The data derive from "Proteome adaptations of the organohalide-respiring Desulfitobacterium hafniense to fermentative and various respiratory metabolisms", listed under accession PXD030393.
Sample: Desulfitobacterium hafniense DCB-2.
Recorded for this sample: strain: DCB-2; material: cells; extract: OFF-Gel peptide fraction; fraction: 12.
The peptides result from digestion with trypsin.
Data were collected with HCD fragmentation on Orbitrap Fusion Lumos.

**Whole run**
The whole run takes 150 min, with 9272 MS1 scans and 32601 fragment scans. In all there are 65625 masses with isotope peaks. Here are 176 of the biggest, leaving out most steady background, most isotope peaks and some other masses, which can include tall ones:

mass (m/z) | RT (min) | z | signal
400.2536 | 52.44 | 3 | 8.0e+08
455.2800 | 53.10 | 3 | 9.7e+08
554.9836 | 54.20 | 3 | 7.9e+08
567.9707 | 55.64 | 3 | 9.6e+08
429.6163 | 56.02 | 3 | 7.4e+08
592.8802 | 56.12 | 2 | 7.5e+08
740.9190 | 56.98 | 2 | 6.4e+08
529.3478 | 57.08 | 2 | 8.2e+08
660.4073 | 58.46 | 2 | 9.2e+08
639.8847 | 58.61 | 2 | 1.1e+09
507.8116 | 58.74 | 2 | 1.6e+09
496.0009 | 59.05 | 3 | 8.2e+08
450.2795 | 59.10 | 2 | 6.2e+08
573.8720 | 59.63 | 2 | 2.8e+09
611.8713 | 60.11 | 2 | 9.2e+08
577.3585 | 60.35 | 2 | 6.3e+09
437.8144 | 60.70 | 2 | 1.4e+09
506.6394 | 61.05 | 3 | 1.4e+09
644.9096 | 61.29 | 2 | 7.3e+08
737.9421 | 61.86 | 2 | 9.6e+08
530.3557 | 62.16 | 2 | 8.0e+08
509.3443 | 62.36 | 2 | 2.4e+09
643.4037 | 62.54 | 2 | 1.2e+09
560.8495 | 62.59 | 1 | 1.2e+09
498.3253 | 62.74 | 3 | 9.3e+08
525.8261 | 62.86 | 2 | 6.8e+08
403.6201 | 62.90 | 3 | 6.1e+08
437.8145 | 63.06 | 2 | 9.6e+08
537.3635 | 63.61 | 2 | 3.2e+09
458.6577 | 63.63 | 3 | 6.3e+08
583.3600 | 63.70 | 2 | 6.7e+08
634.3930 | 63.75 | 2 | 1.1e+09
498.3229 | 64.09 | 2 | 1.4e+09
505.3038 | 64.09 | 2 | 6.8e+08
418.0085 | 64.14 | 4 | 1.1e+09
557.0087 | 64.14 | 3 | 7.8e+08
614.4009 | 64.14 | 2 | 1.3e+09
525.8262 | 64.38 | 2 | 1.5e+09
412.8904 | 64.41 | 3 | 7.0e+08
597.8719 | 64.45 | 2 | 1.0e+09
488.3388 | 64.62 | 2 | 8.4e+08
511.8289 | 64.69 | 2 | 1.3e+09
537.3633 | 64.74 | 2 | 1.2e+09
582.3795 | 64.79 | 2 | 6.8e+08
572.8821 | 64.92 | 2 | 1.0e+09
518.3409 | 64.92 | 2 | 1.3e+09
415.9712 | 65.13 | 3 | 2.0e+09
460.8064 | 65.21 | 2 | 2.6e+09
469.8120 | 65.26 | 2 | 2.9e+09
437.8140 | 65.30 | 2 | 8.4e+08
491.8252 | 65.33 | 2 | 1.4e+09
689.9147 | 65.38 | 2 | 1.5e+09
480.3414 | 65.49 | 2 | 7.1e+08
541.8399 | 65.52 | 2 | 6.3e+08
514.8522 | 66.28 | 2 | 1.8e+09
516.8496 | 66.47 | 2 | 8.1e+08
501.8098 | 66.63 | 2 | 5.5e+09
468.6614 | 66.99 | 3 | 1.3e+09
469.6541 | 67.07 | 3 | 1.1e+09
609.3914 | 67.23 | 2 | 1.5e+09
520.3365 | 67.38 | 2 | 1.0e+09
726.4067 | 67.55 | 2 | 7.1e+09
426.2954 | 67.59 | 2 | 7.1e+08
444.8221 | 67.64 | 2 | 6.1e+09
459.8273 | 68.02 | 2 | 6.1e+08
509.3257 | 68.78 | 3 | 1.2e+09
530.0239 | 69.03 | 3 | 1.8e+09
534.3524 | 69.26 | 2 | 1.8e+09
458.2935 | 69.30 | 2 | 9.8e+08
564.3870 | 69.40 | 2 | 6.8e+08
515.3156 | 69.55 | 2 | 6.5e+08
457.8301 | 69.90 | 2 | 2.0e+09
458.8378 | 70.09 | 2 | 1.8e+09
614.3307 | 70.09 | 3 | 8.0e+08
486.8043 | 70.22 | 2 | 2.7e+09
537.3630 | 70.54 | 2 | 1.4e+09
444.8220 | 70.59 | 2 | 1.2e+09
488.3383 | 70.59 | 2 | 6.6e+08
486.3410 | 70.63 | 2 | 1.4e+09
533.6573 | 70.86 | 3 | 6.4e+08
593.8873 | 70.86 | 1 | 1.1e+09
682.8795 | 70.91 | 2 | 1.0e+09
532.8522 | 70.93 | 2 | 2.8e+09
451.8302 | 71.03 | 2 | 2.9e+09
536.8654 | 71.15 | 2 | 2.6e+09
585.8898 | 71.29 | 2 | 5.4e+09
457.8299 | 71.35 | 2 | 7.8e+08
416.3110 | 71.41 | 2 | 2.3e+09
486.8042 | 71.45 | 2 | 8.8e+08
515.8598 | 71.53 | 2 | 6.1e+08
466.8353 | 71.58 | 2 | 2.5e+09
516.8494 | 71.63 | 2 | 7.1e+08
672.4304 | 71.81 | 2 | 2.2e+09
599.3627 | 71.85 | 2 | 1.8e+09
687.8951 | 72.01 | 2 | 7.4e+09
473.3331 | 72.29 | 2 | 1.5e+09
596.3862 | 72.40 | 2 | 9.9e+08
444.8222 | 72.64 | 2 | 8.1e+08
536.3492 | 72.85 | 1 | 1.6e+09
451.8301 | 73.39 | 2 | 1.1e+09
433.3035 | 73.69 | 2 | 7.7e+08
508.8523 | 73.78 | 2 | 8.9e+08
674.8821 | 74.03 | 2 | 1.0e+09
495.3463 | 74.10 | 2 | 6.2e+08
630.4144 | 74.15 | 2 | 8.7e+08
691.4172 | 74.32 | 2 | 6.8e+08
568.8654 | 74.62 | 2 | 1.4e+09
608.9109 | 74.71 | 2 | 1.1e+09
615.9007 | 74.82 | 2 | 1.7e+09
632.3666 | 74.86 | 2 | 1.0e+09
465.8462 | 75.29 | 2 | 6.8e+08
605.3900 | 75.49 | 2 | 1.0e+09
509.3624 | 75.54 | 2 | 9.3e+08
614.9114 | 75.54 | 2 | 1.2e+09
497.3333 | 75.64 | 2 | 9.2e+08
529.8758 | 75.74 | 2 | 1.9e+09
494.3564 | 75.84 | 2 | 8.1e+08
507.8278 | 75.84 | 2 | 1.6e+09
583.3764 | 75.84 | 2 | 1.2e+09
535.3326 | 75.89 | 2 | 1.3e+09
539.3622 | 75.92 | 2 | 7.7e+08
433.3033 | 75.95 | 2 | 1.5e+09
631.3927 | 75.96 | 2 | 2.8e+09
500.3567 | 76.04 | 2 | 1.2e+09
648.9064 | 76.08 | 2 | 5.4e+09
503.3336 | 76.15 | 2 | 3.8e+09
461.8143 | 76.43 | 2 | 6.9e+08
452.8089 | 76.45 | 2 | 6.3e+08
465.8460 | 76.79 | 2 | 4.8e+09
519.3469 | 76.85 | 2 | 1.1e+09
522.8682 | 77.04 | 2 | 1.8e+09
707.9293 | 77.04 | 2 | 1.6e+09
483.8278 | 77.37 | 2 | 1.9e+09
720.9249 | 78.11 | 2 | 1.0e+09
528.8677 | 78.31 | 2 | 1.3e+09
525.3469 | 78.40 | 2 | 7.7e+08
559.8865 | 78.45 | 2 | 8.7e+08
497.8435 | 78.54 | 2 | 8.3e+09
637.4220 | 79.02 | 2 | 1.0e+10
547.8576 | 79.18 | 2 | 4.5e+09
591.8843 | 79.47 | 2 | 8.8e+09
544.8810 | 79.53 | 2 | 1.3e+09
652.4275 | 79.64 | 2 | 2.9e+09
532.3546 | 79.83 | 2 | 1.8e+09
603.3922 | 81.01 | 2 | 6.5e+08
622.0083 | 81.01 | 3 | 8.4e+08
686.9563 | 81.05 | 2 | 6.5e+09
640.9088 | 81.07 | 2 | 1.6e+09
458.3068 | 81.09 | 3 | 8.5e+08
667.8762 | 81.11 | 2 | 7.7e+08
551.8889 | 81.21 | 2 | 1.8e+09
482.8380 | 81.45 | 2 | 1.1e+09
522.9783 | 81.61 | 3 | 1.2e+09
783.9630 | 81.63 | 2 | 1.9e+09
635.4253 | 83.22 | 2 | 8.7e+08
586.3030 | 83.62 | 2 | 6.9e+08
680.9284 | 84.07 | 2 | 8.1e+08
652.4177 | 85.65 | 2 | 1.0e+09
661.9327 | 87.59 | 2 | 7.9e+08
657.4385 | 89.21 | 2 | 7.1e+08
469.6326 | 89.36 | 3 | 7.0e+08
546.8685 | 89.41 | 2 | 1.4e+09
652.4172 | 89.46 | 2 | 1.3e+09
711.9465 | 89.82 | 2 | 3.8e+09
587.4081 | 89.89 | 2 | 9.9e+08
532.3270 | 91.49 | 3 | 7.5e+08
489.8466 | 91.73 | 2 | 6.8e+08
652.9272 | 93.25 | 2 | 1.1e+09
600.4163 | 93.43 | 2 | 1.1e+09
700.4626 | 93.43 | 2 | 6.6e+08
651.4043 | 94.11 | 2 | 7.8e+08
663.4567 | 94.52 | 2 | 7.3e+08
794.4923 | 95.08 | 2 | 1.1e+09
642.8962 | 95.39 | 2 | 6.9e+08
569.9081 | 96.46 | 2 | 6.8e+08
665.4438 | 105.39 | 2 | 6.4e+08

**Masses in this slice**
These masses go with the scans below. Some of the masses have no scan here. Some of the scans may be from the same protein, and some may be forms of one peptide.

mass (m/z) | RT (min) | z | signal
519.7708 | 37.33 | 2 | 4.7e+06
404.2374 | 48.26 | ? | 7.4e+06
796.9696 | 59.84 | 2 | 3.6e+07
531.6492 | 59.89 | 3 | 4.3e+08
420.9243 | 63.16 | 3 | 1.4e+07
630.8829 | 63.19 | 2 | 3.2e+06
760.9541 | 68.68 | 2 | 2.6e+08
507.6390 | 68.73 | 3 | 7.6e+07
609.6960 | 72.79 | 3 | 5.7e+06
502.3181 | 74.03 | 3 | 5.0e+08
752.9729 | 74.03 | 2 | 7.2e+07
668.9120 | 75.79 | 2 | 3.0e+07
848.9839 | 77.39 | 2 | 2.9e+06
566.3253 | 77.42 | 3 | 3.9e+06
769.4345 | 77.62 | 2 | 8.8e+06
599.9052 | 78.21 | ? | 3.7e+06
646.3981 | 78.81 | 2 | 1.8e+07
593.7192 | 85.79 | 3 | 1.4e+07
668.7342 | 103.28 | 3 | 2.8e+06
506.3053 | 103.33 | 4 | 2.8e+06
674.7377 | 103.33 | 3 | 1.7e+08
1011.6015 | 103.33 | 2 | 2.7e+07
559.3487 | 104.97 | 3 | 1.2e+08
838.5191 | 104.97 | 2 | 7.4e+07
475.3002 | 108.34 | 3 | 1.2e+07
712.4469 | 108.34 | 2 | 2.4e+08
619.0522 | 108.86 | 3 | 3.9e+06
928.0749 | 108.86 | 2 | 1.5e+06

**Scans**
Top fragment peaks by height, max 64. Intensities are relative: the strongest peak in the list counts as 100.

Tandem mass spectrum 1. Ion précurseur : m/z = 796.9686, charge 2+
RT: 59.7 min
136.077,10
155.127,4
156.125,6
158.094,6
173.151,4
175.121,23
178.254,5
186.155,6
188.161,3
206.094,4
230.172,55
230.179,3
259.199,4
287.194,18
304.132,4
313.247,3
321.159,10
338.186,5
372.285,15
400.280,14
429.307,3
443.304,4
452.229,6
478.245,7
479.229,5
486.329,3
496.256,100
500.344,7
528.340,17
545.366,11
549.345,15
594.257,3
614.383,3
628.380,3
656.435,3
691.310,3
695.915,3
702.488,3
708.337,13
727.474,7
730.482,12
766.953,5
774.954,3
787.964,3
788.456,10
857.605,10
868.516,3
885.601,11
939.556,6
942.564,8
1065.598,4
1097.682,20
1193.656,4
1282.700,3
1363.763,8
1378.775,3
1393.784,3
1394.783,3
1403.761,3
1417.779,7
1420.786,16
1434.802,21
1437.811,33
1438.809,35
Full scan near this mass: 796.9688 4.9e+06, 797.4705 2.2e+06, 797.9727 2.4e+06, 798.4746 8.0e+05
ID: [TMT6plex]-GIQK[TMT6plex]PDGTYR (prob. 0.99)
Assignments:
| m/z | ion |
|---|---|
| 136.077 | Y immonium |
| 158.094 | y1-NH3+ |
| 175.121 | y1+ |
| 230.172 | tag ion |
| 259.199 | a1+ |
| 287.194 | b1+ |
| 321.159 | y2-NH3+ |
| 338.186 | y2+ |
| 372.285 | a2+ |
| 400.280 | b2+ |
| 478.245 | y4-H2O+ |
| 479.229 | y4-NH3+ |
| 486.329 | QK[TMT6plex] internal |
| 496.256 | y4+ |
| 500.344 | a3+ |
| 528.340 | b3+ |
| 549.345 | b6++ |
| 594.257 | y5-NH3+ |
| 628.380 | b8++ |
| 691.310 | y6-NH3+ |
| 708.337 | y6+ |
| 787.964 | precursor-H2O++ |
| 788.456 | precursor-NH3++ |
| 857.605 | a4+ |
| 885.601 | b4+ |
| 1065.598 | y7+ |
| 1097.682 | b6+ |
| 1193.656 | y8+ |

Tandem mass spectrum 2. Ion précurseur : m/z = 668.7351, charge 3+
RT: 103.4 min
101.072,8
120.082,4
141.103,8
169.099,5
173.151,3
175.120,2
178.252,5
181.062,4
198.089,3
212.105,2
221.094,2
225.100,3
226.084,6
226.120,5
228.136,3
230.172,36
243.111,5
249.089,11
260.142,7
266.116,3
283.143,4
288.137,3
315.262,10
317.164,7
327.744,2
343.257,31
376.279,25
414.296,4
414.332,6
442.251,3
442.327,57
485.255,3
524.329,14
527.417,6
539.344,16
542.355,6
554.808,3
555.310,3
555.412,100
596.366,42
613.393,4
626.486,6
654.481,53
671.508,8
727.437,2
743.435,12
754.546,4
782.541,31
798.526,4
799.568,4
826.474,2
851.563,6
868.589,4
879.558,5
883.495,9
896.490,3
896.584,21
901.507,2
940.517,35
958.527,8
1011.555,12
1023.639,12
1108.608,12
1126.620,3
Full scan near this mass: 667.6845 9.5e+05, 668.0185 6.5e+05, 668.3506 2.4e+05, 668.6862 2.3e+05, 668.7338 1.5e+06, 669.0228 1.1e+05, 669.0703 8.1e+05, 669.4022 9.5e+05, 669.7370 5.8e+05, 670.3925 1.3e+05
ID: no peptide assigned

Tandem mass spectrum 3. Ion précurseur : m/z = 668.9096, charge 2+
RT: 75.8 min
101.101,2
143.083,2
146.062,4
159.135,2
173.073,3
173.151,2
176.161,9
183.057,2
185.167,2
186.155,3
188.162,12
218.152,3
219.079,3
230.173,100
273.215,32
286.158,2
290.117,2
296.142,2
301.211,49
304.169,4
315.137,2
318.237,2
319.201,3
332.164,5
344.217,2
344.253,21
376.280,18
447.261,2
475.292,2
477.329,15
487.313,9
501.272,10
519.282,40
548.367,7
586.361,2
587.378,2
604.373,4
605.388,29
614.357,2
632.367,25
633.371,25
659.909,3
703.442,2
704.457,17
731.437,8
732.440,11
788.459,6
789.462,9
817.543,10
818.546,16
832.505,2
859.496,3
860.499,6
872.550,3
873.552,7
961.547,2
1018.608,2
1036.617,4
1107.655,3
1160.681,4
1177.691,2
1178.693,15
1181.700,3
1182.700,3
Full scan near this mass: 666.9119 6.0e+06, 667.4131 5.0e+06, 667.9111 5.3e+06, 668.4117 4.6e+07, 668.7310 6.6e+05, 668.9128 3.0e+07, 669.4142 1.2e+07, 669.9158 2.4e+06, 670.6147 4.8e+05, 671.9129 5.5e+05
ID: [TMT6plex]-NAQGFTLK[TMT6plex] (prob. 0.40); or other (prob. 0.60)
Assignments:
| m/z | ion |
|---|---|
| 344.217 | b1+ |
| 376.280 | y1+ |
| 659.909 | precursor-H2O++ |
| 961.547 | b7+ |

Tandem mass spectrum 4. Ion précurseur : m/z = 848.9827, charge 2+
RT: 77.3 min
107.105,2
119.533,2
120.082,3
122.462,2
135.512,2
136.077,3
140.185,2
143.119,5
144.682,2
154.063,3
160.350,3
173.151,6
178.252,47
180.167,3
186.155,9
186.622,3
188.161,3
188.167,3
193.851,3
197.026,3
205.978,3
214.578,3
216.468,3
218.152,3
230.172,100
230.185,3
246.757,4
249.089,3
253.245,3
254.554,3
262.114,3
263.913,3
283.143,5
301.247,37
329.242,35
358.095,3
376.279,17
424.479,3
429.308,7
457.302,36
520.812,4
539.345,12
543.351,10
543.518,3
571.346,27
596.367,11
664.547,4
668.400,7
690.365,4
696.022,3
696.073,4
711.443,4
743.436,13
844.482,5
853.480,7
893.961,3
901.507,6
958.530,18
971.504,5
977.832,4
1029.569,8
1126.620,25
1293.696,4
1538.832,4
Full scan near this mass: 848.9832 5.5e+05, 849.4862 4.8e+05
ID: [TMT6plex]-VQNPAGGTFGYK[TMT6plex] (prob. 0.99)
Assignments:
| m/z | ion |
|---|---|
| 120.082 | F immonium |
| 136.077 | Y immonium |
| 230.172 | tag ion |
| 283.143 | NPA internal |
| 301.247 | a1+ |
| 329.242 | b1+ |
| 376.279 | y1+ |
| 429.308 | a2+ |
| 457.302 | b2+ |
| 539.345 | y2+ |
| 543.351 | a3+ |
| 571.346 | b3+ |
| 596.367 | y3+ |
| 668.400 | b4+ |
| 743.436 | y4+ |
| 844.482 | y5+ |
| 853.480 | b7+ |
| 901.507 | y6+ |
| 958.530 | y7+ |
| 1029.569 | y8+ |
| 1126.620 | y9+ |

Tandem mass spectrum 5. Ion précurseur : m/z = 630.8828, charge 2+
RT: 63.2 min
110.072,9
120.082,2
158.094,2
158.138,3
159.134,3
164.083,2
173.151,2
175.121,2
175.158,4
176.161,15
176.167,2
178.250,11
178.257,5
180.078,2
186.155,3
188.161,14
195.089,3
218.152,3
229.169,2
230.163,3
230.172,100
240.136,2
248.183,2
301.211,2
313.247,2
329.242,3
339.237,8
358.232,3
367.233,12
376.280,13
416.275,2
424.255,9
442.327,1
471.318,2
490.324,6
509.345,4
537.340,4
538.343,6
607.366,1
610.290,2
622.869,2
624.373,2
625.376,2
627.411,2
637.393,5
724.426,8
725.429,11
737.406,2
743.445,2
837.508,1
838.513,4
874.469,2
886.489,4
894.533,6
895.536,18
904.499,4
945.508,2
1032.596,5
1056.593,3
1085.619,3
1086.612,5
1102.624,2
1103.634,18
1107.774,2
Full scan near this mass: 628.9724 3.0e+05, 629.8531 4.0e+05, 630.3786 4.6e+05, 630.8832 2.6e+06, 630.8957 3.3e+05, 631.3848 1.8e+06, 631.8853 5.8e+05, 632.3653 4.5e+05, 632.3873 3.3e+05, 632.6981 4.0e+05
ID: [TMT6plex]-HGISFNK[TMT6plex] (prob. 0.99)
Assignments:
| m/z | ion |
|---|---|
| 110.072 | H immonium |
| 120.082 | F immonium |
| 230.172 | tag ion |
| 339.237 | a1+ |
| 367.233 | b1+ |
| 376.280 | y1+ |
| 424.255 | b2+ |
| 490.324 | y2+ |
| 509.345 | a3+ |
| 537.340 | b3+ |
| 624.373 | b4+ |
| 637.393 | y3+ |
| 724.426 | y4+ |
| 837.508 | y5+ |
| 894.533 | y6+ |

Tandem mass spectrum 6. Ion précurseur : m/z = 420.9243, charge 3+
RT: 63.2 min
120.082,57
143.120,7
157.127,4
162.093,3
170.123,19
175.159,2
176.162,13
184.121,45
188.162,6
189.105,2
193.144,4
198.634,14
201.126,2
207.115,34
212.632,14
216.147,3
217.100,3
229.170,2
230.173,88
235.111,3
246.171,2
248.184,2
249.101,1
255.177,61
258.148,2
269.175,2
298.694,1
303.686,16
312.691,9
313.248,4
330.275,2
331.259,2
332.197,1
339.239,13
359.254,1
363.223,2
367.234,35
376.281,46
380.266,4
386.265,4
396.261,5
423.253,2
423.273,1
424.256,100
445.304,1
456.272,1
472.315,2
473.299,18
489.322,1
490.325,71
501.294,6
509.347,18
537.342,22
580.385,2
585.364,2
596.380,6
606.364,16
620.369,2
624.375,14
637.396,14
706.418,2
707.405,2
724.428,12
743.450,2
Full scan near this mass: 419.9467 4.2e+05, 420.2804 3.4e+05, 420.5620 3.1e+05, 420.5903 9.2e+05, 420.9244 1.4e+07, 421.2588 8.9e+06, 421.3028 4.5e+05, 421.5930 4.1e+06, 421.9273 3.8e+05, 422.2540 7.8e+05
The same neutral mass as scan 5, in a different charge state and at about the same time. Recurring here: that scan's b1+, b2+, b3+, b4+, y1+, y2+, y3+ and y4+.
ID: [TMT6plex]-HGISFNK[TMT6plex] (prob. 0.99)
Assignments:
| m/z | ion |
|---|---|
| 120.082 | F immonium |
| 184.121 | b1++ |
| 201.126 | IS internal |
| 207.115 | SF-CO internal |
| 212.632 | b2++ |
| 217.100 | SF-H2O internal |
| 230.173 | tag ion |
| 235.111 | SF internal |
| 258.148 | GIS internal |
| 269.175 | b3++ |
| 303.686 | b4-H2O++ |
| 312.691 | b4++ |
| 339.239 | a1+ |
| 359.254 | y1-NH3+ |
| 367.234 | b1+ |
| 376.281 | y1+ |
| 396.261 | a2+ |
| 424.256 | b2+ |
| 472.315 | y2-H2O+ |
| 473.299 | y2-NH3+ |
| 490.325 | y2+ |
| 509.347 | a3+ |
| 537.342 | b3+ |
| 596.380 | a4+ |
| 606.364 | b4-H2O+ |
| 620.369 | y3-NH3+ |
| 624.375 | b4+ |
| 637.396 | y3+ |
| 706.418 | y4-H2O+ |
| 707.405 | y4-NH3+ |
| 724.428 | y4+ |

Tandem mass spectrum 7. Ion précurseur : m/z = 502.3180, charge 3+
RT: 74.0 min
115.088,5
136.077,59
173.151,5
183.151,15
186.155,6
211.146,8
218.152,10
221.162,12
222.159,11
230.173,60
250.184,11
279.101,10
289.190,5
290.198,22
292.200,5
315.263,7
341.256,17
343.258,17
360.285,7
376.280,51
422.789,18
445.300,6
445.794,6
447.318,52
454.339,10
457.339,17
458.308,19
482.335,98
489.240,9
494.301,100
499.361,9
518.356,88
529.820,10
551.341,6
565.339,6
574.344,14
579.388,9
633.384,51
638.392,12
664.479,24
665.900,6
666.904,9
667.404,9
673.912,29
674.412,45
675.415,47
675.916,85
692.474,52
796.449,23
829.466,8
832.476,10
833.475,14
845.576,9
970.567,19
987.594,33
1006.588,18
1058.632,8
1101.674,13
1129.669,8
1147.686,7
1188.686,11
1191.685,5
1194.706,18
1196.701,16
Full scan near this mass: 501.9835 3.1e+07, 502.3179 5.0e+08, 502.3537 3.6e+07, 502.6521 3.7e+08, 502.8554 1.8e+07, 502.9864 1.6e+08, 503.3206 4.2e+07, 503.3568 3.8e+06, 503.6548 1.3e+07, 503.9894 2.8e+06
ID: [TMT6plex]-LRPLYDAAK[TMT6plex] (prob. 0.99)
Assignments:
| m/z | ion |
|---|---|
| 136.077 | Y immonium |
| 183.151 | PL-CO internal |
| 211.146 | PL internal |
| 230.173 | tag ion |
| 250.184 | b2++ |
| 279.101 | YD internal |
| 290.198 | b3-NH3++ |
| 315.263 | a1+ |
| 343.258 | b1+ |
| 376.280 | y1+ |
| 447.318 | y2+ |
| 482.335 | b2-NH3+ |
| 489.240 | PLYD internal |
| 494.301 | b6++ |
| 499.361 | b2+ |
| 518.356 | y3+ |
| 529.820 | b7++ |
| 565.339 | b8++ |
| 579.388 | b3-NH3+ |
| 633.384 | y4+ |
| 692.474 | b4-NH3+ |
| 796.449 | y5+ |
| 970.567 | b6-NH3+ |
| 987.594 | b6+ |
| 1006.588 | y7+ |
| 1058.632 | b7+ |
| 1101.674 | a8+ |
| 1129.669 | b8+ |

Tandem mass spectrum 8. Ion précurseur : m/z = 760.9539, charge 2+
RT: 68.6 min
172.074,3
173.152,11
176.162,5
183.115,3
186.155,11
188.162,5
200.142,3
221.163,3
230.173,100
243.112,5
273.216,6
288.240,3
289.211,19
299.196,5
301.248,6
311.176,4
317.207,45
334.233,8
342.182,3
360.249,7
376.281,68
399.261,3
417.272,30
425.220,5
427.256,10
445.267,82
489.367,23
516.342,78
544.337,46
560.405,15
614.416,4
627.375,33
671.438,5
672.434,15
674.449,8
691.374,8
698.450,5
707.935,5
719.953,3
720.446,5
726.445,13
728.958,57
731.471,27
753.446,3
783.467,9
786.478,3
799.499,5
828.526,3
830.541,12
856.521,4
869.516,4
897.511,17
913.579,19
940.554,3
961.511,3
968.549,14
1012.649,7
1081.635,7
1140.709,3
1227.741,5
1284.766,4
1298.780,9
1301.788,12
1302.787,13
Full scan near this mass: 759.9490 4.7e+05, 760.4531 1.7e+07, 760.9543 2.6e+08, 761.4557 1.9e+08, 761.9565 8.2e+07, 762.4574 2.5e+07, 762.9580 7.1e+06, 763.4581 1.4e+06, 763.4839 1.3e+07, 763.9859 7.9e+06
ID: [TMT6plex]-SQVM[Oxidation]VGNAIK[TMT6plex] (prob. 0.99)
Assignments:
| m/z | ion |
|---|---|
| 172.074 | GN internal |
| 230.173 | tag ion |
| 243.112 | GNA internal |
| 289.211 | a1+ |
| 317.207 | b1+ |
| 342.182 | VGNA internal |
| 376.281 | y1+ |
| 417.272 | a2+ |
| 427.256 | b2-H2O+ |
| 445.267 | b2+ |
| 489.367 | y2+ |
| 516.342 | a3+ |
| 544.337 | b3+ |
| 560.405 | y3+ |
| 627.375 | b4-CH4SO+ |
| 674.449 | y4+ |
| 691.374 | b4+ |
| 726.445 | b5-CH4SO+ |
| 728.958 | precursor-CH4SO++ |
| 731.471 | y5+ |
| 783.467 | b6-CH4SO+ |
| 830.541 | y6+ |
| 897.511 | b7-CH4SO+ |
| 913.579 | y7-CH4SO+ |
| 961.511 | b7+ |
| 968.549 | b8-CH4SO+ |
| 1012.649 | y8-CH4SO+ |
| 1081.635 | b9-CH4SO+ |
| 1140.709 | y9-CH4SO+ |

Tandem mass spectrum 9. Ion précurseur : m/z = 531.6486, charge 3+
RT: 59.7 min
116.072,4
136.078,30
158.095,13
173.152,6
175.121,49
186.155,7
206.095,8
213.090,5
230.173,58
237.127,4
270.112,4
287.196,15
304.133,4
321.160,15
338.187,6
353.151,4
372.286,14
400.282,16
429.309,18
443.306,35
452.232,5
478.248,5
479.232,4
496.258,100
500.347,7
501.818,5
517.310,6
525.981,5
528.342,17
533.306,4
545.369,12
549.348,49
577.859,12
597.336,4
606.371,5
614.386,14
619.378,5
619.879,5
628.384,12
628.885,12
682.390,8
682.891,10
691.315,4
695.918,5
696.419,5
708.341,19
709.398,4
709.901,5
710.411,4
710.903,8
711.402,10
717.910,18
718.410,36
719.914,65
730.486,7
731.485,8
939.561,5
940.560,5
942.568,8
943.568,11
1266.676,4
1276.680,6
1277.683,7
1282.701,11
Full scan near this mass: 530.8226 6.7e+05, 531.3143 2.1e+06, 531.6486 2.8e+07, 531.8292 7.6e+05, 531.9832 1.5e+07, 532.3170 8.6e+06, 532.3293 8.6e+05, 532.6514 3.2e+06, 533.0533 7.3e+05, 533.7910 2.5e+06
Same neutral mass as scan 1, in a different charge state and at about the same time. The peaks in common include that scan's b2+, b3+, b6++, b8++, y1+, y2+, y4+ and y6+.
ID: [TMT6plex]-GIQK[TMT6plex]PDGTYR (prob. 0.99)
Assignments:
| m/z | ion |
|---|---|
| 136.078 | Y immonium |
| 158.095 | y1-NH3+ |
| 175.121 | y1+ |
| 213.090 | PD internal |
| 230.173 | tag ion |
| 270.112 | PDG internal |
| 287.196 | b1+ |
| 321.160 | y2-NH3+ |
| 338.187 | y2+ |
| 372.286 | a2+ |
| 400.282 | b2+ |
| 443.306 | b4++ |
| 478.248 | y4-H2O+ |
| 479.232 | y4-NH3+ |
| 496.258 | y4+ |
| 500.347 | a3+ |
| 525.981 | precursor-NH3+++ |
| 528.342 | b3+ |
| 533.306 | y7++ |
| 549.348 | b6++ |
| 577.859 | b7++ |
| 597.336 | y8++ |
| 619.378 | b8-H2O++ |
| 619.879 | b8-H2O++ isotope |
| 628.384 | b8++ |
| 628.885 | b8++ isotope |
| 691.315 | y6-NH3+ |
| 708.341 | y6+ |

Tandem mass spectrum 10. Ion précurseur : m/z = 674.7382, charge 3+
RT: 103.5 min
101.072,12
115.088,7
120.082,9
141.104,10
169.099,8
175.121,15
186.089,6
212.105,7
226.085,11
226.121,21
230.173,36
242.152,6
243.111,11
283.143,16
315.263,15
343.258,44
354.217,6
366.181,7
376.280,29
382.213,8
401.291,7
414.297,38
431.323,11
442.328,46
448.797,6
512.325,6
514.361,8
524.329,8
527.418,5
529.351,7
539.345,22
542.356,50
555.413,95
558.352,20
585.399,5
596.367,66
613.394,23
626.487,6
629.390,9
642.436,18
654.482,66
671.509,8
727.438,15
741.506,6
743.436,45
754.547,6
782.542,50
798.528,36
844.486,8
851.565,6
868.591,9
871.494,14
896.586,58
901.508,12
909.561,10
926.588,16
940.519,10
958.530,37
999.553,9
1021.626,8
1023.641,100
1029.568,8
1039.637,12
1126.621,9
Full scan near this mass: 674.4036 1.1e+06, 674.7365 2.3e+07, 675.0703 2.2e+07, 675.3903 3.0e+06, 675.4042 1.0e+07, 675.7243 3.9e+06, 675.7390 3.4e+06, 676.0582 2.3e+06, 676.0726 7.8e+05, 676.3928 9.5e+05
Relative to scan 4, this peptide measures about 325.24 Da heavier. Shared peaks include that scan's y2+, y3+, y4+, y5+, y6+, y7+, y8+ and y9+. Shifted by that mass: that scan's b1+ to 654.482 (b4+ here), b2+ to 782.542 (b5+ here), b3+ to 896.586 (b6+ here).
ID: [TMT6plex]-LVLVQNPAGGTFGYK[TMT6plex] (prob. 0.99)
Assignments:
| m/z | ion |
|---|---|
| 101.072 | Q immonium |
| 120.082 | F immonium |
| 141.104 | PA-CO internal |
| 169.099 | PA internal |
| 186.089 | AGG internal |
| 212.105 | NP internal |
| 226.121 | PAG internal |
| 230.173 | tag ion |
| 243.111 | QN internal |
| 283.143 | NPA internal |
| 315.263 | a1+ |
| 343.258 | b1+ |
| 376.280 | y1+ |
| 442.328 | b2+ |
| 527.418 | a3+ |
| 539.345 | y2+ |
| 555.413 | b3+ |
| 596.367 | y3+ |
| 626.487 | a4+ |
| 654.482 | b4+ |
| 743.436 | y4+ |
| 754.547 | a5+ |
| 782.542 | b5+ |
| 844.486 | y5+ |
| 868.591 | a6+ |
| 896.586 | b6+ |
| 901.508 | y6+ |
| 940.519 | y7-H2O+ |
| 958.530 | y7+ |
| 1029.568 | y8+ |
| 1126.621 | y9+ |

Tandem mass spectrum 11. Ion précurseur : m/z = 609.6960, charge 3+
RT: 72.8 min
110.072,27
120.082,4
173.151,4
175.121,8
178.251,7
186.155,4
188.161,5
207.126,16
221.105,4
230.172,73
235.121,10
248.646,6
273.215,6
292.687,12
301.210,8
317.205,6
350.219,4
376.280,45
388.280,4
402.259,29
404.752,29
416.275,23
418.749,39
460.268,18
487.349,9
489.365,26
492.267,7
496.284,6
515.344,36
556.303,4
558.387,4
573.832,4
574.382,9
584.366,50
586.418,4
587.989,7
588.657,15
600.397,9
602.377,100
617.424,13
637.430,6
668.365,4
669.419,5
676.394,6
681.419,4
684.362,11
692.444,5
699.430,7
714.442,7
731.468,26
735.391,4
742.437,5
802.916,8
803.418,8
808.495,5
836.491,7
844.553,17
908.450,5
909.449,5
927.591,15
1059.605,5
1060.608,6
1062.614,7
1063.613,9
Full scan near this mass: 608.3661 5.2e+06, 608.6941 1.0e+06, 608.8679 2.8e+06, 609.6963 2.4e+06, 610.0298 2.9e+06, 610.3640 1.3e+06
ID: [TMT6plex]-ATISPHM[Oxidation]LNQLK[TMT6plex] (prob. 0.99)
Assignments:
| m/z | ion |
|---|---|
| 110.072 | H immonium |
| 207.126 | PH-CO internal |
| 230.172 | tag ion |
| 235.121 | PH internal |
| 273.215 | a1+ |
| 301.210 | b1+ |
| 376.280 | y1+ |
| 402.259 | b2+ |
| 418.749 | b6++ |
| 487.349 | a3+ |
| 489.365 | y2+ |
| 492.267 | b7++ |
| 515.344 | b3+ |
| 574.382 | a4+ |
| 584.366 | b4-H2O+ |
| 600.397 | y3-NH3+ |
| 602.377 | b4+ |
| 617.424 | y3+ |
| 681.419 | b5-H2O+ |
| 699.430 | b5+ |
| 714.442 | y4-NH3+ |
| 731.468 | y4+ |
| 808.495 | a6+ |
| 836.491 | b6+ |
| 844.553 | y5+ |
| 927.591 | y6-CH4SO+ |

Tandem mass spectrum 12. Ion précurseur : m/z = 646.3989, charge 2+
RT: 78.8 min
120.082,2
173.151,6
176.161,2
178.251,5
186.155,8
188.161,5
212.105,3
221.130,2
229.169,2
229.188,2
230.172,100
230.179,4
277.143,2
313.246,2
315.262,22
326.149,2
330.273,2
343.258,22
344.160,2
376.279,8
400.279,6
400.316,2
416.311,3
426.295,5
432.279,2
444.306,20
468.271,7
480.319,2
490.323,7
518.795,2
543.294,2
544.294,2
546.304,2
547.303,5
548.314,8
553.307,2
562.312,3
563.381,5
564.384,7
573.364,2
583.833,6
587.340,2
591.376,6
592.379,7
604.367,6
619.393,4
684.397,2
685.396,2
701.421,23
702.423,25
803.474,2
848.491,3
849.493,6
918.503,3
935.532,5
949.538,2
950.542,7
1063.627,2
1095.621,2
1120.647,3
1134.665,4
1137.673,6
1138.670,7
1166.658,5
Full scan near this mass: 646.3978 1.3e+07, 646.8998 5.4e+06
ID: [TMT6plex]-ITFPNNK[TMT6plex] (prob. 0.99)
Assignments:
| m/z | ion |
|---|---|
| 120.082 | F immonium |
| 230.172 | tag ion |
| 315.262 | a1+ |
| 326.149 | PNN internal |
| 343.258 | b1+ |
| 376.279 | y1+ |
| 416.311 | a2+ |
| 426.295 | b2-H2O+ |
| 444.306 | b2+ |
| 490.323 | y2+ |
| 563.381 | a3+ |
| 573.364 | b3-H2O+ |
| 587.340 | y3-NH3+ |
| 591.376 | b3+ |
| 604.367 | y3+ |
| 684.397 | y4-NH3+ |
| 701.421 | y4+ |
| 848.491 | y5+ |
| 949.538 | y6+ |

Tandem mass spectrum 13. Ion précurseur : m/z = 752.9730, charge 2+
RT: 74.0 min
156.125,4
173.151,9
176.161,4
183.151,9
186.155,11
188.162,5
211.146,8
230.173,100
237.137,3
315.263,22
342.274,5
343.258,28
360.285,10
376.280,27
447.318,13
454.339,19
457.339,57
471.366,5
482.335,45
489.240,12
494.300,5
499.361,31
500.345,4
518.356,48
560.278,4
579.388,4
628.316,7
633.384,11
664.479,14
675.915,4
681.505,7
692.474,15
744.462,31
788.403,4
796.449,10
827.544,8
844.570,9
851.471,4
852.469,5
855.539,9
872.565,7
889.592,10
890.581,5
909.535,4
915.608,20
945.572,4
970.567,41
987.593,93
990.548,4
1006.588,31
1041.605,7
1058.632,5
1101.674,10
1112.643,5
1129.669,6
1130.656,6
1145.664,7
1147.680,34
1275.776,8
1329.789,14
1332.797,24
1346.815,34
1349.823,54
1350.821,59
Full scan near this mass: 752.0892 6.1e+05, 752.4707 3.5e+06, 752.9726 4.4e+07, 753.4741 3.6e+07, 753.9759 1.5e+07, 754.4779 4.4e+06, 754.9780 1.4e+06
Same neutral mass as scan 7, at another charge and at about the same time. The peaks in common include that scan's b7+, b8+, y1+, y2+, y3+, y4+, y5+ and y7+.
ID: [TMT6plex]-LRPLYDAAK[TMT6plex] (prob. 0.99)
Assignments:
| m/z | ion |
|---|---|
| 183.151 | PL-CO internal |
| 211.146 | PL internal |
| 230.173 | tag ion |
| 315.263 | a1+ |
| 343.258 | b1+ |
| 376.280 | y1+ |
| 447.318 | y2+ |
| 471.366 | a2+ |
| 482.335 | b2-NH3+ |
| 489.240 | PLYD internal |
| 494.300 | b6++ |
| 499.361 | b2+ |
| 500.345 | y3-H2O+ |
| 518.356 | y3+ |
| 560.278 | PLYDA internal |
| 579.388 | b3-NH3+ |
| 633.384 | y4+ |
| 692.474 | b4-NH3+ |
| 744.462 | precursor-NH3++ |
| 796.449 | y5+ |
| 844.570 | a5+ |
| 855.539 | b5-NH3+ |
| 872.565 | b5+ |
| 909.535 | y6+ |
| 970.567 | b6-NH3+ |
| 987.593 | b6+ |
| 1006.588 | y7+ |
| 1041.605 | b7-NH3+ |
| 1058.632 | b7+ |
| 1101.674 | a8+ |
| 1112.643 | b8-NH3+ |
| 1129.669 | b8+ |
| 1145.664 | y8-NH3+ |

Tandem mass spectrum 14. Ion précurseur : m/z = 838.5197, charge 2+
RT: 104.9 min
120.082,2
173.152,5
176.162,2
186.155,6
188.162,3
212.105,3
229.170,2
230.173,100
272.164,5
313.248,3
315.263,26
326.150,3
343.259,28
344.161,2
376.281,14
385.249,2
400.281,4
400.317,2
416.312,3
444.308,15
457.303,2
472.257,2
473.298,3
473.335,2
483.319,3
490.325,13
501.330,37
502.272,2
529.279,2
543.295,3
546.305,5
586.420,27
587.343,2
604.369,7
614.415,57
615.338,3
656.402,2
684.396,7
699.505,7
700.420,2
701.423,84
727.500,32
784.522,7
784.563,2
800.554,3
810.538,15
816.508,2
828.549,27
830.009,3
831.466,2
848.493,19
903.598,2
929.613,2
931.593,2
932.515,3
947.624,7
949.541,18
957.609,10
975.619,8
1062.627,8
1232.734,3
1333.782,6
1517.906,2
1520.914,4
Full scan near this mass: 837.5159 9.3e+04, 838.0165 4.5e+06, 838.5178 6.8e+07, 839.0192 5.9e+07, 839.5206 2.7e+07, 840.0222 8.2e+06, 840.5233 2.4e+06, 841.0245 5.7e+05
Against scan 12, this peptide measures about 384.24 Da heavier. Shared peaks include scan 12's b1+, b2+, y1+, y2+, y3+, y4+, y5+ and y6+. Shifted by that mass: that scan's b3+ to 975.619 (b7+ here).
ID: [TMT6plex]-ITGLITFPNNK[TMT6plex] (prob. 0.99)
Assignments:
| m/z | ion |
|---|---|
| 120.082 | F immonium |
| 212.105 | PN internal |
| 230.173 | tag ion |
| 272.164 | TGL internal |
| 315.263 | a1+ |
| 326.150 | PNN internal |
| 343.259 | b1+ |
| 376.281 | y1+ |
| 385.249 | TGLI internal |
| 416.312 | a2+ |
| 444.308 | b2+ |
| 473.298 | y2-NH3+ |
| 473.335 | a3+ |
| 483.319 | b3-H2O+ |
| 490.325 | y2+ |
| 501.330 | b3+ |
| 586.420 | a4+ |
| 587.343 | y3-NH3+ |
| 604.369 | y3+ |
| 614.415 | b4+ |
| 684.396 | y4-NH3+ |
| 699.505 | a5+ |
| 701.423 | y4+ |
| 727.500 | b5+ |
| 800.554 | a6+ |
| 810.538 | b6-H2O+ |
| 828.549 | b6+ |
| 830.009 | precursor-NH3++ |
| 831.466 | y5-NH3+ |
| 848.493 | y5+ |
| 932.515 | y6-NH3+ |
| 947.624 | a7+ |
| 949.541 | y6+ |
| 957.609 | b7-H2O+ |
| 975.619 | b7+ |
| 1062.627 | y7+ |
| 1232.734 | y9+ |
| 1333.782 | y10+ |

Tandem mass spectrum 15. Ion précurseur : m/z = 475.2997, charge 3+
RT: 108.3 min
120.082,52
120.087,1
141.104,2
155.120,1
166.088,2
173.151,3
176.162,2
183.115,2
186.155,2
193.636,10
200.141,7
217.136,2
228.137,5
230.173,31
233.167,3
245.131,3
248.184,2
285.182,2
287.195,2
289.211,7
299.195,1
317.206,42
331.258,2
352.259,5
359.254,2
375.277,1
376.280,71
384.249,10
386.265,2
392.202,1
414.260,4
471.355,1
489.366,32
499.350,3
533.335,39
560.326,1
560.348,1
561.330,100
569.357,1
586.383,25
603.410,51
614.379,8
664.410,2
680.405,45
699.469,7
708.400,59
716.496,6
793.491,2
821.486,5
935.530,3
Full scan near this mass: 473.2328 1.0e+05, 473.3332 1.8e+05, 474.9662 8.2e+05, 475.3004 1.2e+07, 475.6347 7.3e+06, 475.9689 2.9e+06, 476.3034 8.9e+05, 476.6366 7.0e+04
ID: [TMT6plex]-SPFFINLK[TMT6plex] (prob. 0.99)
Assignments:
| m/z | ion |
|---|---|
| 120.082 | F immonium |
| 200.141 | IN-CO internal |
| 217.136 | PF-CO internal |
| 228.137 | IN internal |
| 230.173 | tag ion |
| 245.131 | PF internal |
| 289.211 | a1+ |
| 317.206 | b1+ |
| 359.254 | y1-NH3+ |
| 376.280 | y1+ |
| 386.265 | a2+ |
| 392.202 | PFF internal |
| 414.260 | b2+ |
| 471.355 | y2-H2O+ |
| 489.366 | y2+ |
| 533.335 | a3+ |
| 561.330 | b3+ |
| 586.383 | y3-NH3+ |
| 603.410 | y3+ |
| 680.405 | a4+ |
| 699.469 | y4-NH3+ |
| 708.400 | b4+ |
| 716.496 | y4+ |
| 793.491 | a5+ |
| 821.486 | b5+ |
| 935.530 | b6+ |

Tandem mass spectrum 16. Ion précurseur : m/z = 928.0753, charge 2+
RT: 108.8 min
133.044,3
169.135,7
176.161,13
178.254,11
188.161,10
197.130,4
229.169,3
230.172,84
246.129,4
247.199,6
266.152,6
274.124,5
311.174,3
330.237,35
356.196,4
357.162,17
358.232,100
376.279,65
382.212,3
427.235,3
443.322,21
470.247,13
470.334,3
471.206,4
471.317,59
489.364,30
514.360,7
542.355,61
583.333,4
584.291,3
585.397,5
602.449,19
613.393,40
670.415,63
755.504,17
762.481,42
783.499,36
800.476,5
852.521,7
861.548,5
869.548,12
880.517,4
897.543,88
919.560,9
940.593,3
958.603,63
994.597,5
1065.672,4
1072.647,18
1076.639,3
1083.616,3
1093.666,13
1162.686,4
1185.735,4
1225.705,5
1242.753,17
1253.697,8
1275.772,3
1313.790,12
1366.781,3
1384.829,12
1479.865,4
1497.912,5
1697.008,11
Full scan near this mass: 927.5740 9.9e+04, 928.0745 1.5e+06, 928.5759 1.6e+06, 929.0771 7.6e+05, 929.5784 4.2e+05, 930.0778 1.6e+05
ID: [TMT6plex]-QIAAGLNPVC[Carbamidomethyl]LIK[TMT6plex] (prob. 0.99)
Assignments:
| m/z | ion |
|---|---|
| 133.044 | C(cam) immonium |
| 169.135 | PV-CO internal |
| 197.130 | PV internal |
| 230.172 | tag ion |
| 246.129 | C[Carbamidomethyl]L-CO internal |
| 274.124 | C[Carbamidomethyl]L internal |
| 311.174 | NPV internal |
| 330.237 | a1+ |
| 356.196 | AGLN internal |
| 357.162 | PVC[Carbamidomethyl] internal |
| 358.232 | b1+ |
| 376.279 | y1+ |
| 382.212 | GLNP internal |
| 443.322 | a2+ |
| 470.247 | PVC[Carbamidomethyl]L internal |
| 471.206 | NPVC[Carbamidomethyl] internal |
| 471.317 | b2+ |
| 489.364 | y2+ |
| 514.360 | a3+ |
| 542.355 | b3+ |
| 583.333 | PVC[Carbamidomethyl]LI internal |
| 585.397 | a4+ |
| 602.449 | y3+ |
| 613.393 | b4+ |
| 670.415 | b5+ |
| 755.504 | a6+ |
| 762.481 | y4+ |
| 783.499 | b6+ |
| 861.548 | y5+ |
| 869.548 | a7+ |
| 880.517 | b7-NH3+ |
| 897.543 | b7+ |
| 919.560 | precursor-NH3++ |
| 958.603 | y6+ |
| 994.597 | b8+ |
| 1065.672 | a9+ |
| 1072.647 | y7+ |
| 1076.639 | b9-NH3+ |
| 1093.666 | b9+ |
| 1185.735 | y8+ |
| 1225.705 | a10+ |
| 1242.753 | y9+ |
| 1253.697 | b10+ |
| 1313.790 | y10+ |
| 1366.781 | b11+ |
| 1384.829 | y11+ |
| 1479.865 | b12+ |
| 1497.912 | y12+ |

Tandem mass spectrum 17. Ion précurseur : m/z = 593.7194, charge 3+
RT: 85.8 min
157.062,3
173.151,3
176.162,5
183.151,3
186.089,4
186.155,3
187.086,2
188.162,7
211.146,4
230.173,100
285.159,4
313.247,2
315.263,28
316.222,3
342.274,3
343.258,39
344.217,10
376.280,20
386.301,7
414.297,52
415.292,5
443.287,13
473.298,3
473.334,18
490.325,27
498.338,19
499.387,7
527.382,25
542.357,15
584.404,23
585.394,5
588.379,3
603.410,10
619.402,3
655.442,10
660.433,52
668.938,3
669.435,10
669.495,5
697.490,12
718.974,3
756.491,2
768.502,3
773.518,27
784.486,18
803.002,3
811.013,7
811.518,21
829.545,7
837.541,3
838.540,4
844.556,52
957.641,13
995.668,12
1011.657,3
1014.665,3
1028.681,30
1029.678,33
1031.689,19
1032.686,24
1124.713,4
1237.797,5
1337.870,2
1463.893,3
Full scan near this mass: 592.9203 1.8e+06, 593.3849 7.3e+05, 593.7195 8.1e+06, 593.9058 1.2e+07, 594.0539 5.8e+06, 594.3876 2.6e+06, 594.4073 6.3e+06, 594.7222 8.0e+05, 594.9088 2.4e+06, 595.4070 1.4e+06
ID: [TMT6plex]-NVVLEPLVGRPK[TMT6plex] (prob. 0.99)
Assignments:
| m/z | ion |
|---|---|
| 230.173 | tag ion |
| 316.222 | a1+ |
| 344.217 | b1+ |
| 376.280 | y1+ |
| 415.292 | a2+ |
| 443.287 | b2+ |
| 473.334 | y2+ |
| 498.338 | y7++ |
| 542.357 | b3+ |
| 619.402 | y9++ |
| 655.442 | b4+ |
| 668.938 | y10++ |
| 669.435 | y4-NH3+ |
| 756.491 | a5+ |
| 768.502 | y5-NH3+ |
| 784.486 | b5+ |
| 995.668 | y7+ |
| 1124.713 | y8+ |
| 1237.797 | y9+ |
Another precursor seems to contribute: [TMT6plex]-IAIGINK[TMT6plex]/2 at m/z 593.91, with b2+ 414.297, y2+ 490.325, b3+ 527.382, b4+ 584.404, y3+ 603.410, y4+ 660.433, b5+ 697.490, y5+ 773.518, y6+ 844.556

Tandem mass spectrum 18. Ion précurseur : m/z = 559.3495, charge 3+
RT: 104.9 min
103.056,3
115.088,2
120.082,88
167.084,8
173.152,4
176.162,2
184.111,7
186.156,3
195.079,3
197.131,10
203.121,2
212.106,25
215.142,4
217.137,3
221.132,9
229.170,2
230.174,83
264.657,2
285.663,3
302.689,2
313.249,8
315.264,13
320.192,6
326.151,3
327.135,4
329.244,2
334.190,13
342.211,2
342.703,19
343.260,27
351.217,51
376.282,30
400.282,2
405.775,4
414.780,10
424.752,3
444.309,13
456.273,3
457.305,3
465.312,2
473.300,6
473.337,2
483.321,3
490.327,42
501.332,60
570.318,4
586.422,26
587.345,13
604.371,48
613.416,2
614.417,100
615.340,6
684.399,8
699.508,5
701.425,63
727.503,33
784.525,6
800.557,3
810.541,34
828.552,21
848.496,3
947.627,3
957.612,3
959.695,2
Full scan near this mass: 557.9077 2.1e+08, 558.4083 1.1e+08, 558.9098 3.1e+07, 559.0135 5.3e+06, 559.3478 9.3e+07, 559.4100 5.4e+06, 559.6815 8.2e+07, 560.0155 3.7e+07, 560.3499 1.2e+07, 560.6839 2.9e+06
Same neutral mass as scan 14, at another charge and at about the same time. Recurring here: scan 14's b4+, b5+, b6+, y1+, y2+, y3+, y4+ and y5+.
ID: [TMT6plex]-ITGLITFPNNK[TMT6plex] (prob. 0.99)
Assignments:
| m/z | ion |
|---|---|
| 120.082 | F immonium |
| 184.111 | PN-CO internal |
| 197.131 | IT-H2O internal |
| 212.106 | PN internal |
| 215.142 | IT internal |
| 230.174 | tag ion |
| 302.689 | y3++ |
| 315.264 | a1+ |
| 326.151 | PNN internal |
| 342.703 | y4-NH3++ |
| 343.260 | b1+ |
| 351.217 | y4++ |
| 376.282 | y1+ |
| 424.752 | y5++ |
| 444.309 | b2+ |
| 473.300 | y2-NH3+ |
| 473.337 | a3+ |
| 483.321 | b3-H2O+ |
| 490.327 | y2+ |
| 501.332 | b3+ |
| 586.422 | a4+ |
| 587.345 | y3-NH3+ |
| 604.371 | y3+ |
| 614.417 | b4+ |
| 684.399 | y4-NH3+ |
| 699.508 | a5+ |
| 701.425 | y4+ |
| 727.503 | b5+ |
| 800.557 | a6+ |
| 810.541 | b6-H2O+ |
| 828.552 | b6+ |
| 848.496 | y5+ |
| 957.612 | b7-H2O+ |

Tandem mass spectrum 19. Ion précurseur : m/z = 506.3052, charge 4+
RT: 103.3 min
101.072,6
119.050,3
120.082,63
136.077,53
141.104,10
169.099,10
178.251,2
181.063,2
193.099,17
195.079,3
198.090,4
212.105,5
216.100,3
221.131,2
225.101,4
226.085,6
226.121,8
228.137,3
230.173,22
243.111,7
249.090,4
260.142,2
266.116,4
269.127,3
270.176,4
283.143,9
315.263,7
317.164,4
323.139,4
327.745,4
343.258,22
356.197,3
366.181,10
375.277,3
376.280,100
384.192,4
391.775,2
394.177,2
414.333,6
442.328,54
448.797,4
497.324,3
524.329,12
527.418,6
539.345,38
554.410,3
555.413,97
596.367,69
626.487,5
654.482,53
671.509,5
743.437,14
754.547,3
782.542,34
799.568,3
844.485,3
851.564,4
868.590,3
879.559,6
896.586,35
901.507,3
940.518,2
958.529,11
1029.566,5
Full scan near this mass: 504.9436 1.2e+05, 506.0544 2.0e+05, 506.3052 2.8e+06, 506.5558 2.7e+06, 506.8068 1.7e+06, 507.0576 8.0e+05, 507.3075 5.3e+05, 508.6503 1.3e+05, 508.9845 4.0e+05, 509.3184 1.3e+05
The same neutral mass as scan 10, in a different charge state and at about the same time. The peaks in common include scan 10's y1+, y2+, y3+, y4+, y5+, y6+, y7+ and y8+.
ID: [TMT6plex]-LVLVQNPAGGTFGYK[TMT6plex] (prob. 0.99)
Assignments:
| m/z | ion |
|---|---|
| 101.072 | Q immonium |
| 120.082 | F immonium |
| 136.077 | Y immonium |
| 141.104 | PA-CO internal |
| 169.099 | PA internal |
| 198.090 | GGT-H2O internal |
| 212.105 | NP internal |
| 216.100 | GGT internal |
| 226.121 | PAG internal |
| 228.137 | VQ internal |
| 230.173 | tag ion |
| 243.111 | QN internal |
| 270.176 | y2++ |
| 283.143 | NPA internal |
| 315.263 | a1+ |
| 343.258 | b1+ |
| 376.280 | y1+ |
| 384.192 | PAGGT internal |
| 414.333 | a2+ |
| 442.328 | b2+ |
| 527.418 | a3+ |
| 539.345 | y2+ |
| 555.413 | b3+ |
| 596.367 | y3+ |
| 626.487 | a4+ |
| 654.482 | b4+ |
| 743.437 | y4+ |
| 754.547 | a5+ |
| 782.542 | b5+ |
| 844.485 | y5+ |
| 868.590 | a6+ |
| 879.559 | b6-NH3+ |
| 896.586 | b6+ |
| 901.507 | y6+ |
| 940.518 | y7-H2O+ |
| 958.529 | y7+ |
| 1029.566 | y8+ |

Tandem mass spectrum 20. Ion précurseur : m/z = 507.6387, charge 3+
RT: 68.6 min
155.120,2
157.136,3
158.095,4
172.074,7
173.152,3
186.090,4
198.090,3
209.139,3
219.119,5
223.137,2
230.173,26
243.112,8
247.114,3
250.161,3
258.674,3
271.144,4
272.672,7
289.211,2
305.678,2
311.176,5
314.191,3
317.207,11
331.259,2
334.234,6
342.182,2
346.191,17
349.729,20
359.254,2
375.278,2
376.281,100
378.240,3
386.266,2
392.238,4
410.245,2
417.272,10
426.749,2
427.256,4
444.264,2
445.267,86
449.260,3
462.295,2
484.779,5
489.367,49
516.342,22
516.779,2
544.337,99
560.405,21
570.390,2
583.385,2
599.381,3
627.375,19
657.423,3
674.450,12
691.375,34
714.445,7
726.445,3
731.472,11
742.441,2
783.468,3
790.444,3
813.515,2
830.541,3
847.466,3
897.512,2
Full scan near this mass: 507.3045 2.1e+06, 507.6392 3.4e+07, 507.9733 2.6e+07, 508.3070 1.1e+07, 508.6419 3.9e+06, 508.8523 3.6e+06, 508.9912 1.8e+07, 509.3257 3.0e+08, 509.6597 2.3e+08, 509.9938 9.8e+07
Same neutral mass as scan 8, at another charge and at about the same time. Recurring here: that scan's b3+, b4+, y1+, y2+, y3+, y4+, y5+ and y6+.
ID: [TMT6plex]-SQVM[Oxidation]VGNAIK[TMT6plex] (prob. 0.99)
Assignments:
| m/z | ion |
|---|---|
| 158.095 | NA-CO internal |
| 172.074 | GN internal |
| 186.090 | NA internal |
| 219.119 | VM[Oxidation]-CO internal |
| 230.173 | tag ion |
| 243.112 | GNA internal |
| 247.114 | VM[Oxidation] internal |
| 271.144 | VGN internal |
| 289.211 | a1+ |
| 317.207 | b1+ |
| 342.182 | VGNA internal |
| 359.254 | y1-NH3+ |
| 376.281 | y1+ |
| 417.272 | a2+ |
| 427.256 | b2-H2O+ |
| 445.267 | b2+ |
| 489.367 | y2+ |
| 516.342 | a3+ |
| 544.337 | b3+ |
| 560.405 | y3+ |
| 627.375 | b4-CH4SO+ |
| 657.423 | y4-NH3+ |
| 674.450 | y4+ |
| 691.375 | b4+ |
| 714.445 | y5-NH3+ |
| 726.445 | b5-CH4SO+ |
| 731.472 | y5+ |
| 783.468 | b6-CH4SO+ |
| 790.444 | b5+ |
| 813.515 | y6-NH3+ |
| 830.541 | y6+ |
| 847.466 | b6+ |
| 897.512 | b7-CH4SO+ |

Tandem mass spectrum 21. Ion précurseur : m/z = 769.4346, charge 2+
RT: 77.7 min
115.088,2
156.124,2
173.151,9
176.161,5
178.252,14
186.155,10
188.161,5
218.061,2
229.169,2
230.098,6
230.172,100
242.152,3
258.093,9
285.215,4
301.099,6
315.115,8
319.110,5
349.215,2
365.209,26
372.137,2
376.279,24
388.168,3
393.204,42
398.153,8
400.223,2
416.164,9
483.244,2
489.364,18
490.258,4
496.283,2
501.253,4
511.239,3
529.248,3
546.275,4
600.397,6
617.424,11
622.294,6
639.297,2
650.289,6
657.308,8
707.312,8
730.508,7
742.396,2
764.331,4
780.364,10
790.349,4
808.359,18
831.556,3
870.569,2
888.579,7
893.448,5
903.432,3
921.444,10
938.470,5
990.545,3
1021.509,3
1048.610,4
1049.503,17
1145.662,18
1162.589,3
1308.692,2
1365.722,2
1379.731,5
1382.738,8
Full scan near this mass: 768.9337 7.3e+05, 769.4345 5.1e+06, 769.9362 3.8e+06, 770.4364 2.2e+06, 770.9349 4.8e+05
ID: [TMT6plex]-M[Dioxidation]PC[Carbamidomethyl]GTLQLK[TMT6plex] (prob. 0.90)
Assignments:
| m/z | ion |
|---|---|
| 218.061 | C[Carbamidomethyl]G internal |
| 230.098 | PC[Carbamidomethyl]-CO internal |
| 230.172 | tag ion |
| 242.152 | LQ internal |
| 258.093 | PC[Carbamidomethyl] internal |
| 301.099 | C[Carbamidomethyl]GT-H2O internal |
| 315.115 | PC[Carbamidomethyl]G internal |
| 319.110 | C[Carbamidomethyl]GT internal |
| 365.209 | a1+ |
| 376.279 | y1+ |
| 393.204 | b1+ |
| 400.223 | GTLQ internal |
| 416.164 | PC[Carbamidomethyl]GT internal |
| 489.364 | y2+ |
| 490.258 | b2+ |
| 529.248 | PC[Carbamidomethyl]GTL internal |
| 600.397 | y3-NH3+ |
| 617.424 | y3+ |
| 622.294 | a3+ |
| 650.289 | b3+ |
| 657.308 | PC[Carbamidomethyl]GTLQ internal |
| 707.312 | b4+ |
| 730.508 | y4+ |
| 780.364 | a5+ |
| 790.349 | b5-H2O+ |
| 808.359 | b5+ |
| 831.556 | y5+ |
| 870.569 | y6-H2O+ |
| 888.579 | y6+ |
| 893.448 | a6+ |
| 903.432 | b6-H2O+ |
| 921.444 | b6+ |
| 1021.509 | a7+ |
| 1048.610 | y7+ |
| 1049.503 | b7+ |
| 1145.662 | y8+ |
| 1162.589 | b8+ |

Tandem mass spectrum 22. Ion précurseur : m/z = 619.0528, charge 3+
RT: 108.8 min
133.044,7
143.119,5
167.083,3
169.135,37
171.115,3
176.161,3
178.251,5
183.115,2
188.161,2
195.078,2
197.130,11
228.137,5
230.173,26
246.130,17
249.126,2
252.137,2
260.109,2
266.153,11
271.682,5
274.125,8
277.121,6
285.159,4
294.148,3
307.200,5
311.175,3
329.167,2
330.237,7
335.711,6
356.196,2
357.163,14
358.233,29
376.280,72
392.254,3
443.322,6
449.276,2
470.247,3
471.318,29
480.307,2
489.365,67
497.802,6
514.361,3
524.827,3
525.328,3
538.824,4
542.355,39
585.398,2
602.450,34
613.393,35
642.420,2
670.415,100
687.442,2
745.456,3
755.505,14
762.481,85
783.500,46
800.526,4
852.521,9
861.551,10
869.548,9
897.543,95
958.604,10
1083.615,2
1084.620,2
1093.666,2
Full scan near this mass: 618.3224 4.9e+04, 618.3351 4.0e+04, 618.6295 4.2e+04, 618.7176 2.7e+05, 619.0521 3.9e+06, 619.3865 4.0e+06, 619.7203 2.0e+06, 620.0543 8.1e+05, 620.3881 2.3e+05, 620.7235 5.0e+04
The same neutral mass as scan 16, at another charge and at about the same time. The peaks in common include that scan's b7+, b9+, y1+, y2+, y3+, y4+, y5+ and y6+.
ID: [TMT6plex]-QIAAGLNPVC[Carbamidomethyl]LIK[TMT6plex] (prob. 0.99)
Assignments:
| m/z | ion |
|---|---|
| 133.044 | C(cam) immonium |
| 143.119 | GL-CO internal |
| 169.135 | PV-CO internal |
| 171.115 | GL internal |
| 197.130 | PV internal |
| 228.137 | LN internal |
| 230.173 | tag ion |
| 246.130 | C[Carbamidomethyl]L-CO internal |
| 260.109 | VC[Carbamidomethyl] internal |
| 274.125 | C[Carbamidomethyl]L internal |
| 285.159 | GLN internal |
| 311.175 | NPV internal |
| 330.237 | a1+ |
| 356.196 | AGLN internal |
| 357.163 | PVC[Carbamidomethyl] internal |
| 358.233 | b1+ |
| 376.280 | y1+ |
| 443.322 | a2+ |
| 470.247 | PVC[Carbamidomethyl]L internal |
| 471.318 | b2+ |
| 489.365 | y2+ |
| 514.361 | a3+ |
| 525.328 | b3-NH3+ |
| 542.355 | b3+ |
| 585.398 | a4+ |
| 602.450 | y3+ |
| 613.393 | b4+ |
| 642.420 | a5+ |
| 670.415 | b5+ |
| 745.456 | y4-NH3+ |
| 755.505 | a6+ |
| 762.481 | y4+ |
| 783.500 | b6+ |
| 861.551 | y5+ |
| 869.548 | a7+ |
| 897.543 | b7+ |
| 958.604 | y6+ |
| 1093.666 | b9+ |

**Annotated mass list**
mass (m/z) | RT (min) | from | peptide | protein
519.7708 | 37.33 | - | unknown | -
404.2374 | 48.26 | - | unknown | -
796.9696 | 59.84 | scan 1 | [TMT6plex]-GIQK[TMT6plex]PDGTYR | Aldehyde oxidase and xanthine dehydrogenase molybdopterin binding (B8G1B6)
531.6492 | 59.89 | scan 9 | [TMT6plex]-GIQK[TMT6plex]PDGTYR | Aldehyde oxidase and xanthine dehydrogenase molybdopterin binding (B8G1B6)
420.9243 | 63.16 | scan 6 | [TMT6plex]-HGISFNK[TMT6plex] | 60 kDa chaperonin (B8FVZ7)
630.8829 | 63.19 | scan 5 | [TMT6plex]-HGISFNK[TMT6plex] | 60 kDa chaperonin (B8FVZ7)
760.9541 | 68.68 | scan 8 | [TMT6plex]-SQVM[Oxidation]VGNAIK[TMT6plex] | Aldehyde oxidase and xanthine dehydrogenase molybdopterin binding (B8G1B6)
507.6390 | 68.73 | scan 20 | [TMT6plex]-SQVM[Oxidation]VGNAIK[TMT6plex] | Aldehyde oxidase and xanthine dehydrogenase molybdopterin binding (B8G1B6)
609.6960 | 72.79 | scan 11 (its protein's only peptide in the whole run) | [TMT6plex]-ATISPHM[Oxidation]LNQLK[TMT6plex] | minE (rests on one peptide)
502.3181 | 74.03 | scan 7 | [TMT6plex]-LRPLYDAAK[TMT6plex] | Aldehyde oxidase and xanthine dehydrogenase molybdopterin binding (B8G1B6)
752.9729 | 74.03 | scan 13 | [TMT6plex]-LRPLYDAAK[TMT6plex] | Aldehyde oxidase and xanthine dehydrogenase molybdopterin binding (B8G1B6)
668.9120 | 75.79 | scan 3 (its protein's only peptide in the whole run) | [TMT6plex]-NAQGFTLK[TMT6plex] (only a guess) | Uncharacterized protein (B8FRE6), if the peptide is right (rests on one peptide)
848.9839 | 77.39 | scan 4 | [TMT6plex]-VQNPAGGTFGYK[TMT6plex] | Aldehyde oxidase and xanthine dehydrogenase molybdopterin binding (B8G1B6)
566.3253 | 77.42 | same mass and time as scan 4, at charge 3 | [TMT6plex]-VQNPAGGTFGYK[TMT6plex] | Aldehyde oxidase and xanthine dehydrogenase molybdopterin binding (B8G1B6)
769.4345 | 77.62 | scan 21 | [TMT6plex]-M[Dioxidation]PC[Carbamidomethyl]GTLQLK[TMT6plex] | Aldehyde oxidase and xanthine dehydrogenase molybdopterin binding (B8G1B6)
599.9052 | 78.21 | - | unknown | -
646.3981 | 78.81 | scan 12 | [TMT6plex]-ITFPNNK[TMT6plex] | Aldehyde oxidase and xanthine dehydrogenase molybdopterin binding (B8G1B6)
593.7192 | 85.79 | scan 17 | [TMT6plex]-NVVLEPLVGRPK[TMT6plex] | 60 kDa chaperonin (B8FVZ7)
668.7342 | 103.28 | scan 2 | unknown | -
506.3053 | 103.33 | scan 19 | [TMT6plex]-LVLVQNPAGGTFGYK[TMT6plex] | Aldehyde oxidase and xanthine dehydrogenase molybdopterin binding (B8G1B6)
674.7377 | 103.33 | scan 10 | [TMT6plex]-LVLVQNPAGGTFGYK[TMT6plex] | Aldehyde oxidase and xanthine dehydrogenase molybdopterin binding (B8G1B6)
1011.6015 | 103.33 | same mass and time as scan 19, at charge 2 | [TMT6plex]-LVLVQNPAGGTFGYK[TMT6plex] | Aldehyde oxidase and xanthine dehydrogenase molybdopterin binding (B8G1B6)
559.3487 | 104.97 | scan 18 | [TMT6plex]-ITGLITFPNNK[TMT6plex] | Aldehyde oxidase and xanthine dehydrogenase molybdopterin binding (B8G1B6)
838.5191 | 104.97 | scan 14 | [TMT6plex]-ITGLITFPNNK[TMT6plex] | Aldehyde oxidase and xanthine dehydrogenase molybdopterin binding (B8G1B6)
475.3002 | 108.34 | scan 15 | [TMT6plex]-SPFFINLK[TMT6plex] | Aldehyde oxidase and xanthine dehydrogenase molybdopterin binding (B8G1B6)
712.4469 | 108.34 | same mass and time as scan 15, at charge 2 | [TMT6plex]-SPFFINLK[TMT6plex] | Aldehyde oxidase and xanthine dehydrogenase molybdopterin binding (B8G1B6)
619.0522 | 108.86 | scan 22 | [TMT6plex]-QIAAGLNPVC[Carbamidomethyl]LIK[TMT6plex] | 60 kDa chaperonin (B8FVZ7)
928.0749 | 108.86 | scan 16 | [TMT6plex]-QIAAGLNPVC[Carbamidomethyl]LIK[TMT6plex] | 60 kDa chaperonin (B8FVZ7)

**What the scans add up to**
- Scans 1, 4, 7, 8, 9, 10, 12, 13, 14, 15, 18, 19, 20 and 21: 9 peptides of Aldehyde oxidase and xanthine dehydrogenase molybdopterin binding (Dhaf_3146, B8G1B6). These scans cover residues 203-211, 251-261, 411-425, 462-469, 593-601, 700-709 and 718-727 of its 910 residues.
- Scans 5, 6, 16, 17 and 22: 3 peptides of 60 kDa chaperonin (Dhaf_0719, B8FVZ7). These scans cover residues 36-47, 105-117 and 189-195 of its 523 residues.